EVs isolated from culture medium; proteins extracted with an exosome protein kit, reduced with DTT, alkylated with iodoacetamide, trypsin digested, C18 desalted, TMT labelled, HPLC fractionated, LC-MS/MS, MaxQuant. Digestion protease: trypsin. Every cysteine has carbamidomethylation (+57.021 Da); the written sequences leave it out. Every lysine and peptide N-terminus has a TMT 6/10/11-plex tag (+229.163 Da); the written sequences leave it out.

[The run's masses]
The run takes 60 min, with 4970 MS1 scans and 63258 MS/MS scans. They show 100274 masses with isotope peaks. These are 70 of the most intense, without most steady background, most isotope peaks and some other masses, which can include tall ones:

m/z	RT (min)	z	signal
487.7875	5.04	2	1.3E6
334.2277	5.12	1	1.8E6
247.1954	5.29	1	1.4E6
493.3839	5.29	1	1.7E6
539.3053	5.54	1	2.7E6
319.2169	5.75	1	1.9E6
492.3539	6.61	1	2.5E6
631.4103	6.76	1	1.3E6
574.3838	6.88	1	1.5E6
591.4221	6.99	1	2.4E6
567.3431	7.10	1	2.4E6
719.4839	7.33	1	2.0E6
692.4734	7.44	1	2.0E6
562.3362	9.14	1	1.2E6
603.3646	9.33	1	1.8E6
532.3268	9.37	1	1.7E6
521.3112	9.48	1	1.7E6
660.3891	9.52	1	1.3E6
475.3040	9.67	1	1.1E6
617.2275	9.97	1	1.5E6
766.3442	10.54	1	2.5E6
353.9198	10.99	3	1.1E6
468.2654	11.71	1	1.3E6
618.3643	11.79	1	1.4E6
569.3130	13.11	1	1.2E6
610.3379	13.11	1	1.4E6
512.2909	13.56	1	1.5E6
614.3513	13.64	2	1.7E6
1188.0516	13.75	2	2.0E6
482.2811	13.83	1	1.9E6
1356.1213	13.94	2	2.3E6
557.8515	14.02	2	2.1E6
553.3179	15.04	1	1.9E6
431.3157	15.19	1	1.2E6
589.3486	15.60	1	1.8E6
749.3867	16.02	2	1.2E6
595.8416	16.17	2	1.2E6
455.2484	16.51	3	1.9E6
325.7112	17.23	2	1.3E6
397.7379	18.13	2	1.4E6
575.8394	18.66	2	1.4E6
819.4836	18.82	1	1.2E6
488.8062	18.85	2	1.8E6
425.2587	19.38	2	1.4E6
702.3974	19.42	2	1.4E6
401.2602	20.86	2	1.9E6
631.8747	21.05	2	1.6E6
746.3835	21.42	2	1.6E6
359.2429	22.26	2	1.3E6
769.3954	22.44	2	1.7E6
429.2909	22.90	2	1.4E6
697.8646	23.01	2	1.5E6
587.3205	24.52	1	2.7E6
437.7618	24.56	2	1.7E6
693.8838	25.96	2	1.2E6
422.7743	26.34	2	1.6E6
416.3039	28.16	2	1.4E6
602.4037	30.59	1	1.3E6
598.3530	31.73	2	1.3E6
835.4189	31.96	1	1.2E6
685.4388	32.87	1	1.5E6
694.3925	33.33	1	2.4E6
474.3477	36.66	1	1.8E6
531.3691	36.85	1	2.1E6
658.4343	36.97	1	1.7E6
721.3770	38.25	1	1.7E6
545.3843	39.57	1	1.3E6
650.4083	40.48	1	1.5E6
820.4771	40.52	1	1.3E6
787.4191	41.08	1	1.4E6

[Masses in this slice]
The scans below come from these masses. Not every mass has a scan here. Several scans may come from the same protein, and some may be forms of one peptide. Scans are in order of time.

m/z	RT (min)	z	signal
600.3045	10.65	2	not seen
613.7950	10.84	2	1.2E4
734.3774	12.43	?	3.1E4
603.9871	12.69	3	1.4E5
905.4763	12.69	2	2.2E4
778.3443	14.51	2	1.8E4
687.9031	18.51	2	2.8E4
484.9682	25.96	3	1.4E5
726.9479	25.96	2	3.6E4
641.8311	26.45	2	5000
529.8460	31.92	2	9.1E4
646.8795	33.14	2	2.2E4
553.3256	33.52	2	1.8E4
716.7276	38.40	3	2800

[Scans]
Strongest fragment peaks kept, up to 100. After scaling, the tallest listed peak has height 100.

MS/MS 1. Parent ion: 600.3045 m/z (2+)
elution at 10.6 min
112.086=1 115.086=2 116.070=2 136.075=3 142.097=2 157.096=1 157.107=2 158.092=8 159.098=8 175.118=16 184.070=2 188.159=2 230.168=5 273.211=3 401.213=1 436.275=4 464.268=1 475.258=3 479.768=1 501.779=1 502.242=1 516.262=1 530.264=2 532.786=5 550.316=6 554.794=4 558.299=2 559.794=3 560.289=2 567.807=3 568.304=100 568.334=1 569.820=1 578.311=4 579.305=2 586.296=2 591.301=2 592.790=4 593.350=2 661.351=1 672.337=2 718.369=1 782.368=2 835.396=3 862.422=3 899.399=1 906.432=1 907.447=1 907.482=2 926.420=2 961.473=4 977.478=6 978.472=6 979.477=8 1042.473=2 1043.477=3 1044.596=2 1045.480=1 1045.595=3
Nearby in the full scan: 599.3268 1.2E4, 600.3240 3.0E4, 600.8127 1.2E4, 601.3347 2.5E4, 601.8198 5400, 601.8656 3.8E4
Peptide candidates:
- AYNM(ox)GSGVR (prob. 0.99)
Peak labels: 112.09 imm. R-NH3, 136.08 imm. Y, 157.11 y1-H2O, 158.09 y1-NH3, 175.12 y1, 230.17 tag ion, 273.21 a1, 401.21 y4-NH3, 436.28 a2, 464.27 b2, 475.26 y5, 550.32 a3, 558.30 y6-CH4SO, 568.30 precursor-CH4SO++, 578.31 b3, 591.30 precursor-H2O++, 661.35 b4-CH4SO, 672.34 y7-CH4SO, 718.37 b5-CH4SO, 782.37 b5, 835.40 y8-CH4SO, 862.42 b7-CH4SO, 899.40 y8, 926.42 b7

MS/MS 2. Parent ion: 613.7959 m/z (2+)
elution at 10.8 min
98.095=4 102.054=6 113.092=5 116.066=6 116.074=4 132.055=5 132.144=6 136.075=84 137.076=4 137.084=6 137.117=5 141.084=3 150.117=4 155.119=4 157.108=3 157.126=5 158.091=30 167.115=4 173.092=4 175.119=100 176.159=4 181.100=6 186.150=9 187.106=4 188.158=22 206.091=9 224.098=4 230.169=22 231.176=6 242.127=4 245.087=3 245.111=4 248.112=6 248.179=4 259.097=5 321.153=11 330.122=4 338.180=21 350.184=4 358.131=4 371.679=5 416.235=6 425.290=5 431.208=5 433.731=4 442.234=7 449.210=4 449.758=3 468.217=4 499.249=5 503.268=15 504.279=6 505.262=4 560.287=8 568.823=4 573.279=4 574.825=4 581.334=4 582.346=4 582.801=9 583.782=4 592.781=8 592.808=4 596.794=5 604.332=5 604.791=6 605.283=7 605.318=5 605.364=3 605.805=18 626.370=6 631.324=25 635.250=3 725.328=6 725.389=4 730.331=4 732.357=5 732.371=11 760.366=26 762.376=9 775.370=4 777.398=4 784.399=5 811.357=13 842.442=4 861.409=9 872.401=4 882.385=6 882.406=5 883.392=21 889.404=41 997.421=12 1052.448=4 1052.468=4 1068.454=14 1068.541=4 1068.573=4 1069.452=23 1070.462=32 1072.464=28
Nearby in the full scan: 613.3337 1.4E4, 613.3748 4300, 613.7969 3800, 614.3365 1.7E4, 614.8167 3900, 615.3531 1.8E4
Peptide candidates:
- DASGAEEYR (prob. 0.99)
Peak labels: 102.05 imm. E, 136.08 imm. Y, 137.08 imm. Y 13C, 157.11 y1-H2O, 158.09 y1-NH3, 175.12 y1, 230.17 tag ion, 321.15 y2-NH3, 338.18 y2, 416.24 b2, 449.21 y3-H2O, 503.27 b3, 560.29 b4, 604.79 precursor-H2O++, 605.28 precursor-NH3++, 631.32 b5, 732.37 a6, 760.37 b6, 811.36 y7, 861.41 a7, 882.39 y8, 889.40 b7, 1052.47 b8

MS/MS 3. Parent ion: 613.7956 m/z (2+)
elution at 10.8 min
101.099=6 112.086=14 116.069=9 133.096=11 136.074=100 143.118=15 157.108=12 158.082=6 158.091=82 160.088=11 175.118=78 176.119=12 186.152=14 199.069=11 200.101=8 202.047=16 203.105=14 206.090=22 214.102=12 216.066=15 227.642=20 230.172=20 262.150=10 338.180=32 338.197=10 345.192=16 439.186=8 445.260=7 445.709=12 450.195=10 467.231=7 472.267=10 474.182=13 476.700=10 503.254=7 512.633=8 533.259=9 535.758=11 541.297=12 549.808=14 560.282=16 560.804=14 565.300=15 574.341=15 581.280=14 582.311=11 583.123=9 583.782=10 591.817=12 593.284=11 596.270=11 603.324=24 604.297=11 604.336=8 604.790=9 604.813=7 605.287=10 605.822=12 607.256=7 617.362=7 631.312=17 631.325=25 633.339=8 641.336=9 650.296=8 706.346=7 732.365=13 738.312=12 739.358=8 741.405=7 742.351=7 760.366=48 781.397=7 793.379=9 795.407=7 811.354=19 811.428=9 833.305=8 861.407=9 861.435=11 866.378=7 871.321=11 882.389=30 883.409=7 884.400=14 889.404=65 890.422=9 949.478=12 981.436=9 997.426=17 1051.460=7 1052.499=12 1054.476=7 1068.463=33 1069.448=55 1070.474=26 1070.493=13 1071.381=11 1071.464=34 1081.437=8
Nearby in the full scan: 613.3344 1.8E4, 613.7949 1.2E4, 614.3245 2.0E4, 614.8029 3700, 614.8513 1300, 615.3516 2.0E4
The same precursor as scan 2 and at about the same time. Shared peaks include scan 2's b4, b5, b6, b7, y1, y2, y7 and y8.
Peptide candidates:
- DASGAEEYR (prob. 0.99)
Peak labels: 112.09 imm. R-NH3, 136.07 imm. Y, 157.11 y1-H2O, 158.09 y1-NH3, 175.12 y1, 176.12 y1 13C, 338.18 y2, 345.19 b1, 450.20 y3-NH3, 467.23 y3, 503.25 b3, 560.28 b4, 596.27 y4, 603.32 a5, 604.79 precursor-H2O++, 605.29 precursor-NH3++, 631.33 b5, 732.37 a6, 742.35 b6-H2O, 760.37 b6, 811.35 y7, 861.41 a7, 882.39 y8, 889.40 b7

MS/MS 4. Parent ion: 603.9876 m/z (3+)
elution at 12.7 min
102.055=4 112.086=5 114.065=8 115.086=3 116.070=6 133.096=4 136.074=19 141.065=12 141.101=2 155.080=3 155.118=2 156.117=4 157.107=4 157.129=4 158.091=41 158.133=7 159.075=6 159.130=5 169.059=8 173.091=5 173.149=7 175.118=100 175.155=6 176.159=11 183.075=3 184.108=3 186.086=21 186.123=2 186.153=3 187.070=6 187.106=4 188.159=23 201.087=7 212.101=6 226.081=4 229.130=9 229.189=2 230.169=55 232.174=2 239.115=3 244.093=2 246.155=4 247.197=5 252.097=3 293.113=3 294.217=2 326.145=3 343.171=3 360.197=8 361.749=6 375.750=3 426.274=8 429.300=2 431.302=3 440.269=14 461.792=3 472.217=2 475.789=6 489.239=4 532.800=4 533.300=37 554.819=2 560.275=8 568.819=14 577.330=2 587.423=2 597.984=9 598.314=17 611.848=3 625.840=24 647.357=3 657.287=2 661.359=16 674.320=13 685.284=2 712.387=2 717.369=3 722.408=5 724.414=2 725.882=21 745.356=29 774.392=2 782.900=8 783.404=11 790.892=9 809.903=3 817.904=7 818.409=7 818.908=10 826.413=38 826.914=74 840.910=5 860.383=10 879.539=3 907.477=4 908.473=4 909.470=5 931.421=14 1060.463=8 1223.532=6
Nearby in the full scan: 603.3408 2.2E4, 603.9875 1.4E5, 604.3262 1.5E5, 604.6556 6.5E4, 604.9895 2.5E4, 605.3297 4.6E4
Peptide candidates:
- KYEADANAENAR (prob. 0.99)
Peak labels: 102.06 imm. E, 112.09 imm. R-NH3, 136.07 imm. Y, 157.11 y1-H2O, 158.09 y1-NH3, 159.08 internal-AD-CO, 173.09 internal-EA-CO, 175.12 y1, 183.08 internal-EA-H2O, 186.09 internal-AN, 187.07 internal-AD, 201.09 internal-EA, 226.08 internal-EN-H2O, 229.13 y2-NH3, 230.17 tag ion, 244.09 internal-EN, 246.16 y2, 293.11 internal-YE, 294.22 b1++, 343.17 y3-NH3, 360.20 y3, 375.75 b2++, 440.27 b3++, 472.22 y4-NH3, 475.79 b4++, 489.24 y4, 533.30 b5++, 560.28 y5, 568.82 b6++, 587.42 b1, 597.98 precursor-H2O+++, 598.31 precursor-NH3+++, 625.84 b7++, 657.29 y6-NH3, 661.36 b8++, 674.32 y6, 717.37 b9-NH3++, 725.88 b9++, 745.36 y7, 774.39 b10-NH3++, 782.90 b10++, 783.40 b10++ 13C, 809.90 b11-NH3++, 818.41 b11++, 818.91 b11++ 13C, 860.38 y8, 879.54 b3, 931.42 y9, 1060.46 y10, 1223.53 y11

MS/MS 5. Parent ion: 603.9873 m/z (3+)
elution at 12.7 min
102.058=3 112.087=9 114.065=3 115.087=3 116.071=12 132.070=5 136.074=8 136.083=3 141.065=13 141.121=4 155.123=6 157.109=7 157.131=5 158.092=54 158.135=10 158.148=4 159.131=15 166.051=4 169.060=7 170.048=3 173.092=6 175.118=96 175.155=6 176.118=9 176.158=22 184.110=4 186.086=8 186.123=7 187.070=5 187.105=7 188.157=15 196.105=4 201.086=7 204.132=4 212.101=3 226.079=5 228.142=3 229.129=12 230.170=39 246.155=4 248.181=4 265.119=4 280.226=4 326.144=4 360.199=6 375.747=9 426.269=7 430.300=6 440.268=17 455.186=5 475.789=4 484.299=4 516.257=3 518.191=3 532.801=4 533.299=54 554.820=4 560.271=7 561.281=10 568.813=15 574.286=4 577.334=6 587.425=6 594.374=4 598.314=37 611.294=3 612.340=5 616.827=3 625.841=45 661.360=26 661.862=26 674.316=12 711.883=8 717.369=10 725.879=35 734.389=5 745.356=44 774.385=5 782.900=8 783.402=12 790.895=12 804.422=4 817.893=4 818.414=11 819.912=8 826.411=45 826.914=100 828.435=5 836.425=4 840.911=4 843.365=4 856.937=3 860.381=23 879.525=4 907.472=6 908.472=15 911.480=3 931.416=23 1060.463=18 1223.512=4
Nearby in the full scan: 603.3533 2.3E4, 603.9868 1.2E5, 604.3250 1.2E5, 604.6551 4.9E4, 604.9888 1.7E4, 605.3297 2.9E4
Same precursor as scan 4 and at about the same time. Recurring here: that scan's y3, y5, y6, y7, y8, y9, y10 and y11.
Peptide candidates:
- KYEADANAENAR (prob. 0.99)
Peak labels: 112.09 imm. R-NH3, 136.07 imm. Y, 157.11 y1-H2O, 158.09 y1-NH3, 173.09 internal-EA-CO, 175.12 y1, 186.09 internal-AN, 187.07 internal-AD, 201.09 internal-EA, 228.14 y2-H2O, 229.13 y2-NH3, 230.17 tag ion, 246.16 y2, 360.20 y3, 375.75 b2++, 440.27 b3++, 475.79 b4++, 533.30 b5++, 560.27 y5, 568.81 b6++, 587.43 b1, 598.31 precursor-NH3+++, 616.83 b7-H2O++, 625.84 b7++, 661.36 b8++, 661.86 b8++ 13C, 674.32 y6, 717.37 b9-NH3++, 725.88 b9++, 745.36 y7, 774.39 b10-NH3++, 782.90 b10++, 783.40 b10++ 13C, 818.41 b11++, 843.37 y8-NH3, 860.38 y8, 879.53 b3, 931.42 y9, 1060.46 y10, 1223.51 y11

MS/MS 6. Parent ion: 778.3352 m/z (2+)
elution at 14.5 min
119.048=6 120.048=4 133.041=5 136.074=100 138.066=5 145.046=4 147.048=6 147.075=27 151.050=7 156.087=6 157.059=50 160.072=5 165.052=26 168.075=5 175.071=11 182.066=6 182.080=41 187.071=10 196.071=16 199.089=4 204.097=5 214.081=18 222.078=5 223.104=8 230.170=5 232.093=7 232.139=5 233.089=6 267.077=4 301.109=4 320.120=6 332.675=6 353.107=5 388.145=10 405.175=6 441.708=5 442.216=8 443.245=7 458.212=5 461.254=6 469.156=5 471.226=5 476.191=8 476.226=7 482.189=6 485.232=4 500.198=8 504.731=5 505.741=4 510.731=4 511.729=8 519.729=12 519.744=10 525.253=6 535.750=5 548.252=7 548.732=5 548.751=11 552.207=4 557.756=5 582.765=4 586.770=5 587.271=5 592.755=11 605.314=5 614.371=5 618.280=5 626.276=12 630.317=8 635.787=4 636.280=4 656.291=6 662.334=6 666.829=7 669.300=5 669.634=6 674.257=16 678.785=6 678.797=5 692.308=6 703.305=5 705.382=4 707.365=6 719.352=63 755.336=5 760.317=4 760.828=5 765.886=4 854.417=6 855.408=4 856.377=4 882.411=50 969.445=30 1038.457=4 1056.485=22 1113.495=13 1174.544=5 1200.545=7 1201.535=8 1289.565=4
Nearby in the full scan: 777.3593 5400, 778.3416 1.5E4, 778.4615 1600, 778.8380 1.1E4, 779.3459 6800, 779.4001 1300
Peptide candidates:
- GSSSGGGYSSGSSSY (prob. 0.99)
Peak labels: 136.07 imm. Y, 182.08 y1, 214.08 internal-SSG-H2O, 230.17 tag ion, 232.09 internal-SSG, 443.25 b3-H2O, 461.25 b3, 482.19 y5-H2O, 500.20 y5, 605.31 b5, 662.33 b6, 674.26 y7, 719.35 b7, 854.42 a8, 882.41 b8, 969.45 b9, 1038.46 b10-H2O, 1056.49 b10, 1113.50 b11, 1200.55 b12

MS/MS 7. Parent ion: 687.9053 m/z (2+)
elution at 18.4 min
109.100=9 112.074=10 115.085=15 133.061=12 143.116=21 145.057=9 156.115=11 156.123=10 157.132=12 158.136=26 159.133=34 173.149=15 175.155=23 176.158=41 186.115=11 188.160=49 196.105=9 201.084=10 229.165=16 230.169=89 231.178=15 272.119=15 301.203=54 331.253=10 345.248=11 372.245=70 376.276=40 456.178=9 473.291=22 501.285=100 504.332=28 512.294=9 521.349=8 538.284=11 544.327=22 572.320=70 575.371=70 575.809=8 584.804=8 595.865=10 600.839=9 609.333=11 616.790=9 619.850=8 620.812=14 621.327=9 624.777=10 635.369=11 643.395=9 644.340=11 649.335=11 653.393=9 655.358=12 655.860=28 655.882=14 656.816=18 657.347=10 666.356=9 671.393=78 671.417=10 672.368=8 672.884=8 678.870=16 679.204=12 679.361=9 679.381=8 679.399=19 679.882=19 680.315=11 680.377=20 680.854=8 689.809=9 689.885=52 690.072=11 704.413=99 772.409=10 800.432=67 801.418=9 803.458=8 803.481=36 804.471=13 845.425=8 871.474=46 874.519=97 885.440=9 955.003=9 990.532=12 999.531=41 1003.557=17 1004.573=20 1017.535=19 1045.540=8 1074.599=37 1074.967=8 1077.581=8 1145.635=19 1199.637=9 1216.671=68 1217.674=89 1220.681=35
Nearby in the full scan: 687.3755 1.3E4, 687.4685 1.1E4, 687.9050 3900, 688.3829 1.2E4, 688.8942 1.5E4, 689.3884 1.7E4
Peptide candidates:
- AAEAVEAQK (prob. 0.99)
Peak labels: 230.17 tag ion, 301.20 b1, 372.25 b2, 376.28 y1, 473.29 a3, 501.29 b3, 504.33 y2, 544.33 a4, 572.32 b4, 575.37 y3, 643.40 a5, 671.39 b5, 679.40 precursor-NH3++, 704.41 y4, 800.43 b6, 803.48 y5, 871.47 b7, 874.52 y6, 999.53 b8, 1003.56 y7, 1074.60 y8

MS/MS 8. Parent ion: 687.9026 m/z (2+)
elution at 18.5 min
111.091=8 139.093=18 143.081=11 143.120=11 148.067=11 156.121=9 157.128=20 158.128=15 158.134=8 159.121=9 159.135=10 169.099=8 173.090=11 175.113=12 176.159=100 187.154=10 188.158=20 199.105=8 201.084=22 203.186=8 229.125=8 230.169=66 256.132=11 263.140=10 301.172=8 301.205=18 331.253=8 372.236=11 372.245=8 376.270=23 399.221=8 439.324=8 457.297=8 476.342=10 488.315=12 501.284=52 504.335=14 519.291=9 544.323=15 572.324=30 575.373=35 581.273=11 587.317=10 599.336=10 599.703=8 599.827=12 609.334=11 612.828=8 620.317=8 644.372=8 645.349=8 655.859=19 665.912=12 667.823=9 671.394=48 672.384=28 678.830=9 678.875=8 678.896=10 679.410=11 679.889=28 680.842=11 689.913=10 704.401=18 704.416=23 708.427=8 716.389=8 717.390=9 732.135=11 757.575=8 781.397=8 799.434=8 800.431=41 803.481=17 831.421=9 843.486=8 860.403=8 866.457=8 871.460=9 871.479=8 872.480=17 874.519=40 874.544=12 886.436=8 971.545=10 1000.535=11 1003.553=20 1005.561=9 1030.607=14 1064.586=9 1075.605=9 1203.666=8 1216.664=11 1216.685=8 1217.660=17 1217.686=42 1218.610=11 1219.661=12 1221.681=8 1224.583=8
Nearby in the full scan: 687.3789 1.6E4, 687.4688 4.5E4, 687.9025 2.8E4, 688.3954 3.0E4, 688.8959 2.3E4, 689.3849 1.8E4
Same precursor as scan 7 and at about the same time. Recurring here: scan 7's b7, y1, y2, y3, y4, y5, y6 and y7.
Peptide candidates:
- AAEAVEAQK (prob. 0.99)
Peak labels: 230.17 tag ion, 301.21 b1, 372.25 b2, 376.27 y1, 501.28 b3, 504.34 y2, 572.32 b4, 575.37 y3, 671.39 b5, 678.90 precursor-H2O++, 704.42 y4, 800.43 b6, 803.48 y5, 871.48 b7, 874.52 y6, 1003.55 y7

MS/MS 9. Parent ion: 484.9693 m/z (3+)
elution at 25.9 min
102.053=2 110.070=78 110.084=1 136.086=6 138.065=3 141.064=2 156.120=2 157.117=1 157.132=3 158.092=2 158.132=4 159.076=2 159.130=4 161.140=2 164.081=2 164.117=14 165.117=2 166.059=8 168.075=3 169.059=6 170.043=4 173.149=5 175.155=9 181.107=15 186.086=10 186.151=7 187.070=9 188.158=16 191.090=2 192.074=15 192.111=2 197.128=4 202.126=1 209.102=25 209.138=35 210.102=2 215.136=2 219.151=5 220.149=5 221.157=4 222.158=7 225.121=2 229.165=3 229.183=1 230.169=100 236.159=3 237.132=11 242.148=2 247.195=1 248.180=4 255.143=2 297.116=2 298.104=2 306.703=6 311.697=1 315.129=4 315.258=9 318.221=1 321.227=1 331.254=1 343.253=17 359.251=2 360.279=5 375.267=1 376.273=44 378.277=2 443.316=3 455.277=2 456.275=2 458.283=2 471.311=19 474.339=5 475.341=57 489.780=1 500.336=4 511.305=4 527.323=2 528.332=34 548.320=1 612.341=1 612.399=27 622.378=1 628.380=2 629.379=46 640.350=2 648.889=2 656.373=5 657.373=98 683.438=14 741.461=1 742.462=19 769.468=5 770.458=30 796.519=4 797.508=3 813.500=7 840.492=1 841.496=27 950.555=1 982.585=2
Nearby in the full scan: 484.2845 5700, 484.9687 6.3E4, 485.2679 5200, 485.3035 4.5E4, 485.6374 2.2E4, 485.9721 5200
Peptide candidates:
- LQGEIAHVK (prob. 0.99)
Peak labels: 102.05 imm. E, 110.07 imm. H, 158.09 internal-QG-CO, 159.08 internal-GE-CO, 169.06 internal-GE-H2O, 181.11 internal-AH-CO, 186.09 internal-QG, 187.07 internal-GE, 209.10 internal-AH, 209.14 internal-HV-CO, 230.17 tag ion, 237.13 internal-HV, 297.12 internal-QGE-H2O, 306.70 y3++, 315.13 internal-QGE, 315.26 a1, 343.25 b1, 359.25 y1-NH3, 376.27 y1, 443.32 a2, 471.31 b2, 475.34 y2, 489.78 b7++, 500.34 a3, 511.31 b3-NH3, 528.33 b3, 612.40 y3, 629.38 a4, 640.35 b4-NH3, 657.37 b4, 683.44 y4, 742.46 a5, 770.46 b5, 796.52 y5, 813.50 a6, 841.50 b6, 982.59 y7

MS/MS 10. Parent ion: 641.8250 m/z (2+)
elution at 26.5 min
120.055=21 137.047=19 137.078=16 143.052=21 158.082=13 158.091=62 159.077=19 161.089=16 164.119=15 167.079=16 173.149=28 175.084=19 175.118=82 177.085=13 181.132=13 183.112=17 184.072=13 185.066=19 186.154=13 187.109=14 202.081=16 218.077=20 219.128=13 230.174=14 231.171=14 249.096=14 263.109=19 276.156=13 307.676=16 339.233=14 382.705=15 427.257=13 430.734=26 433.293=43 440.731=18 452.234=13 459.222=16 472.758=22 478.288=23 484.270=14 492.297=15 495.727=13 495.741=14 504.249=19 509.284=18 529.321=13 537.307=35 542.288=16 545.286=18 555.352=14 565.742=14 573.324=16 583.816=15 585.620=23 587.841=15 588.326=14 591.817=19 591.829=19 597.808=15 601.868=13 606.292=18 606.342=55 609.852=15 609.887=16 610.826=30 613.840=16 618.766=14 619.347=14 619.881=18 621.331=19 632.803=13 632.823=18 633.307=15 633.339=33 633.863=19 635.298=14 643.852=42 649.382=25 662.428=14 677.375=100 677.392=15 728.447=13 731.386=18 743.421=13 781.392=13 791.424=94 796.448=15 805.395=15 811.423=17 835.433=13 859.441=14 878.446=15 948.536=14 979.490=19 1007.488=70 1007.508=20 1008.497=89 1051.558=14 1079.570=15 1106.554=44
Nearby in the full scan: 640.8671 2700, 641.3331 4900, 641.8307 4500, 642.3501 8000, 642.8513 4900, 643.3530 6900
Peptide candidates:
- FTQANSEVSA (prob. 0.99)
Peak labels: 159.08 y2-H2O, 177.09 y2, 276.16 y3, 478.29 b2, 588.33 b3-H2O, 606.34 b3, 632.82 precursor-H2O++, 633.31 precursor-NH3++, 649.38 a4, 677.38 b4, 791.42 b5, 878.45 b6, 1007.51 b7, 1106.55 b8

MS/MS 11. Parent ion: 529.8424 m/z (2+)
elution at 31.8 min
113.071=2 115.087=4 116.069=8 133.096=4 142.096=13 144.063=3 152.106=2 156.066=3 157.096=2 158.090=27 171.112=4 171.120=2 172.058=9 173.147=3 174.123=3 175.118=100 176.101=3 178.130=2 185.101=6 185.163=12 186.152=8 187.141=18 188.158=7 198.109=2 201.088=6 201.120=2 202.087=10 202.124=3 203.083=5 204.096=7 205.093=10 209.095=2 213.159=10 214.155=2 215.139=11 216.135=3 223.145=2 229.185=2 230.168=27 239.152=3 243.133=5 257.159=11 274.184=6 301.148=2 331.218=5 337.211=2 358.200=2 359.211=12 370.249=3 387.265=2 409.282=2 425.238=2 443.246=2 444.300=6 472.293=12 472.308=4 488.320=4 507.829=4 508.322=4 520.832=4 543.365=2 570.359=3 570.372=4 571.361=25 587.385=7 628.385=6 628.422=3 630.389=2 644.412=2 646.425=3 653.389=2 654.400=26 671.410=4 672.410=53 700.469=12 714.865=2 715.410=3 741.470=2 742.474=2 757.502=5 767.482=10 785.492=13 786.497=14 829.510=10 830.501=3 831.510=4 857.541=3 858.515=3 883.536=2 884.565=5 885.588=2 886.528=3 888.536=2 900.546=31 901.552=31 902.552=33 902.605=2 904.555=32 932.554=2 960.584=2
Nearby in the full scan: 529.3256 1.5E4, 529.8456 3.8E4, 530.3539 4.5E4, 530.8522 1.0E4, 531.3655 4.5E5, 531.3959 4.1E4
Peptide candidates:
- EIVTIVR (prob. 0.95)
Peak labels: 158.09 y1-NH3, 175.12 y1, 185.16 internal-IV-CO, 187.14 internal-TI-CO, 201.12 internal-VT, 213.16 internal-IV, 215.14 internal-TI, 230.17 tag ion, 257.16 y2-NH3, 274.18 y2, 331.22 a1, 359.21 b1, 387.27 y3, 444.30 a2, 472.29 b2, 488.32 y4, 520.83 precursor-H2O++, 543.37 a3, 570.36 y5-NH3, 571.36 b3, 587.39 y5, 644.41 a4, 654.40 b4-H2O, 672.41 b4, 700.47 y6, 757.50 a5, 767.48 b5-H2O, 785.49 b5, 884.57 b6

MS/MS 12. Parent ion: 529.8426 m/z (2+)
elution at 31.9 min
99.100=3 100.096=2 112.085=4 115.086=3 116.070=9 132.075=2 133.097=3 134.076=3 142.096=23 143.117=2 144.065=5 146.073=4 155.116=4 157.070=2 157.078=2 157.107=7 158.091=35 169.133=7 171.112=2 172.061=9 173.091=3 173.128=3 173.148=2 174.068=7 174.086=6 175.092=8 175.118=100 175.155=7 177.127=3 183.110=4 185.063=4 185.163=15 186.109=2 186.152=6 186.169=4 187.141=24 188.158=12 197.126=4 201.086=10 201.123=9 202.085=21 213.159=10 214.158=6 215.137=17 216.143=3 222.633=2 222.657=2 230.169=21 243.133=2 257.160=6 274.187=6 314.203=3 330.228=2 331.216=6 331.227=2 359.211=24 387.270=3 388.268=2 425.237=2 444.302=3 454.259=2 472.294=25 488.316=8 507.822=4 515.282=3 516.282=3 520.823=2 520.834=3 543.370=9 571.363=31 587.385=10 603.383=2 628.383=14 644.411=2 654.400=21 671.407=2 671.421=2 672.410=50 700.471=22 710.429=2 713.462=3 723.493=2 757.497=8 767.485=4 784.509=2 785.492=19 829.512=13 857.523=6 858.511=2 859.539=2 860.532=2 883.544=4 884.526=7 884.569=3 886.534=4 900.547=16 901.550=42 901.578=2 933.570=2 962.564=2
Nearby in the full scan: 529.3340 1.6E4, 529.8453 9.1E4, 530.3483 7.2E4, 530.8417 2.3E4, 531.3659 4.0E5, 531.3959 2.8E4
The same precursor as scan 11 and at about the same time. Shared peaks include scan 11's b5, b6, y1, y2, y3, y4, y5 and y6.
Peptide candidates:
- EIVTIVR (prob. 0.98)
Peak labels: 112.09 imm. R-NH3, 157.11 y1-H2O, 158.09 y1-NH3, 173.13 internal-VT-CO, 175.12 y1, 183.11 internal-VT-H2O, 185.16 internal-IV-CO, 186.17 internal-IV-CO 13C, 187.14 internal-TI-CO, 197.13 internal-TI-H2O, 201.12 internal-VT, 213.16 internal-IV, 215.14 internal-TI, 216.14 internal-TI 13C, 230.17 tag ion, 257.16 y2-NH3, 274.19 y2, 314.20 internal-IVT, 331.22 a1, 359.21 b1, 387.27 y3, 444.30 a2, 472.29 b2, 488.32 y4, 520.83 precursor-H2O++, 543.37 a3, 571.36 b3, 587.39 y5, 644.41 a4, 654.40 b4-H2O, 672.41 b4, 700.47 y6, 757.50 a5, 767.49 b5-H2O, 785.49 b5, 884.57 b6

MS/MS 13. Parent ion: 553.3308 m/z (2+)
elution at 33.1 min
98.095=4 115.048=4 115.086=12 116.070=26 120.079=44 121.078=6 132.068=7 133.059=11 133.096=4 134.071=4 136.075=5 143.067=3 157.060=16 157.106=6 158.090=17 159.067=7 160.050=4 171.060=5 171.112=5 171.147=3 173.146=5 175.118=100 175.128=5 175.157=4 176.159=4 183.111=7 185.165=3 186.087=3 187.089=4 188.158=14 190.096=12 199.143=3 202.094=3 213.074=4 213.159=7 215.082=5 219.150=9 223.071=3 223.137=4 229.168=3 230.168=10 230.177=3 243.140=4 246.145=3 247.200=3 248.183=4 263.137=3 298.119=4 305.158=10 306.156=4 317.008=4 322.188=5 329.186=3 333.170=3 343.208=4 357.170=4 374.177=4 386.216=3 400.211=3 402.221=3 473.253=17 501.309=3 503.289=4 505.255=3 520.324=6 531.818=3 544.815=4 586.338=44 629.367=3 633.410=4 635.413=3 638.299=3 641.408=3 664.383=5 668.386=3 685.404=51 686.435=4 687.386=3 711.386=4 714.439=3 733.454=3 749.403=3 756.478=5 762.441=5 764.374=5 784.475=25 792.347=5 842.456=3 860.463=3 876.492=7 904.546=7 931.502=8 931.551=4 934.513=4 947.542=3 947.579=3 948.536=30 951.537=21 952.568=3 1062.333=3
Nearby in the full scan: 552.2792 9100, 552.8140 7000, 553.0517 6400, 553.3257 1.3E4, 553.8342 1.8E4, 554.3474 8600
Peptide candidates:
- NEIVVFR (prob. 0.98)
Peak labels: 120.08 imm. F, 158.09 y1-NH3, 175.12 y1, 185.17 internal-IV-CO, 199.14 internal-VV, 213.16 internal-IV, 230.17 tag ion, 305.16 y2-NH3, 322.19 y2, 473.25 b2, 503.29 y4-NH3, 520.32 y4, 544.82 precursor-NH3++, 586.34 b3, 633.41 y5, 668.39 b4-NH3, 685.40 b4, 756.48 a5, 762.44 y6, 784.48 b5, 931.55 b6

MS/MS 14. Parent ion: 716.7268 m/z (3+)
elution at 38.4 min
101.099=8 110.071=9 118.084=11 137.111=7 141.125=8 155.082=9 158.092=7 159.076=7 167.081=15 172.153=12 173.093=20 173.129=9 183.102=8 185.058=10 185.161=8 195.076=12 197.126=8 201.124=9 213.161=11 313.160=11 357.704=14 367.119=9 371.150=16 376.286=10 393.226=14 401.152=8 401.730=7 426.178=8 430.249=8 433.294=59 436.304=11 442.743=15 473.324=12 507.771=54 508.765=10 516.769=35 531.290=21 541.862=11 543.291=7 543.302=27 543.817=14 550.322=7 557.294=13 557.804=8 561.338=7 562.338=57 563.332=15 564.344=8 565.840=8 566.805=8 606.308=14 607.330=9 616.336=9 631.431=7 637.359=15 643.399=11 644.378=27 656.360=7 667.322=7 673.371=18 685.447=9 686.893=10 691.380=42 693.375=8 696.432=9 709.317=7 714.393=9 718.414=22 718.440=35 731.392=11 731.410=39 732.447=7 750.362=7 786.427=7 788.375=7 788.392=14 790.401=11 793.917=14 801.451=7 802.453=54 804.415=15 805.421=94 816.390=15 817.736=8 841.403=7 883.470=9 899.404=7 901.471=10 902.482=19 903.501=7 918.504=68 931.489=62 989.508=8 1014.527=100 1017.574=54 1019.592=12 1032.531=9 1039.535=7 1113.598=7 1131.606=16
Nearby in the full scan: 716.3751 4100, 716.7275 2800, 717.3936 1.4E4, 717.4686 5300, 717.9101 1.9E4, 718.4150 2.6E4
Peptide candidates:
- AETISAETVVLNEEGK (prob. 0.99)
Peak labels: 159.08 internal-SA, 173.13 internal-IS-CO, 201.12 internal-IS, 430.25 b2, 433.29 y2, 531.29 b3, 562.34 y3, 644.38 b4, 673.37 y4-H2O, 691.38 y4, 731.41 b5, 788.39 y5-NH3, 802.45 b6, 805.42 y5, 901.47 y6-NH3, 918.50 y6, 931.49 b7, 1014.53 b8-H2O, 1017.57 y7, 1032.53 b8, 1113.60 b9-H2O, 1131.61 b9

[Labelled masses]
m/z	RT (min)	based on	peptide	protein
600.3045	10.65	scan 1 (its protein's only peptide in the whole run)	AYNM(ox)GSGVR	glucose-1-phosphate adenylyltransferase (A0A699ZF61) (rests on one peptide)
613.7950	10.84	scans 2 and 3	DASGAEEYR	CS domain-containing protein (A0A699YK29)
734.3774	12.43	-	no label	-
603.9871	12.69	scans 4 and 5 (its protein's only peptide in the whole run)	KYEADANAENAR	Uncharacterized protein (A0A699Y7T4) (rests on one peptide)
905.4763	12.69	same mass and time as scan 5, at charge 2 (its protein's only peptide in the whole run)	KYEADANAENAR	Uncharacterized protein (A0A699Y7T4) (rests on one peptide)
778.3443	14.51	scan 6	GSSSGGGYSSGSSSY	KRT2 of Homo sapiens (or a close relative), a contaminant
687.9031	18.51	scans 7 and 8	AAEAVEAQK	ERD4-related membrane protein (A0A699YD39)
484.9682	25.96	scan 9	LQGEIAHVK	KRT2 of Homo sapiens (or a close relative), a contaminant
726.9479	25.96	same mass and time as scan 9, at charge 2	LQGEIAHVK	KRT2 of Homo sapiens (or a close relative), a contaminant
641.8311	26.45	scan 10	FTQANSEVSA	ATP synthase subunit beta (A0A699Z1C8)
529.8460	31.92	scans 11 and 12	EIVTIVR	Putative tocopherol O-methyltransferase, chloroplastic (A0A6A0AAA3)
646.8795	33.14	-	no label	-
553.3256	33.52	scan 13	NEIVVFR	Heme-binding protein 2 (A0A6A0ADE1)
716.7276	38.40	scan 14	AETISAETVVLNEEGK	ATP synthase subunit beta (A0A699Z1C8)

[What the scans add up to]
- Scans 6 and 9: 2 peptides of Keratin, type II cytoskeletal 2 epidermal (KRT2, P35908, Homo sapiens), a common contaminant. These scans cover residues 406-414 and 525-539 of its 639 residues.
- Scans 10 and 14: 2 peptides of ATP synthase subunit beta (HaLaN_08884, A0A699Z1C8, Haematococcus lacustris). These scans cover residues 281-290 and 632-647 of its 657 residues.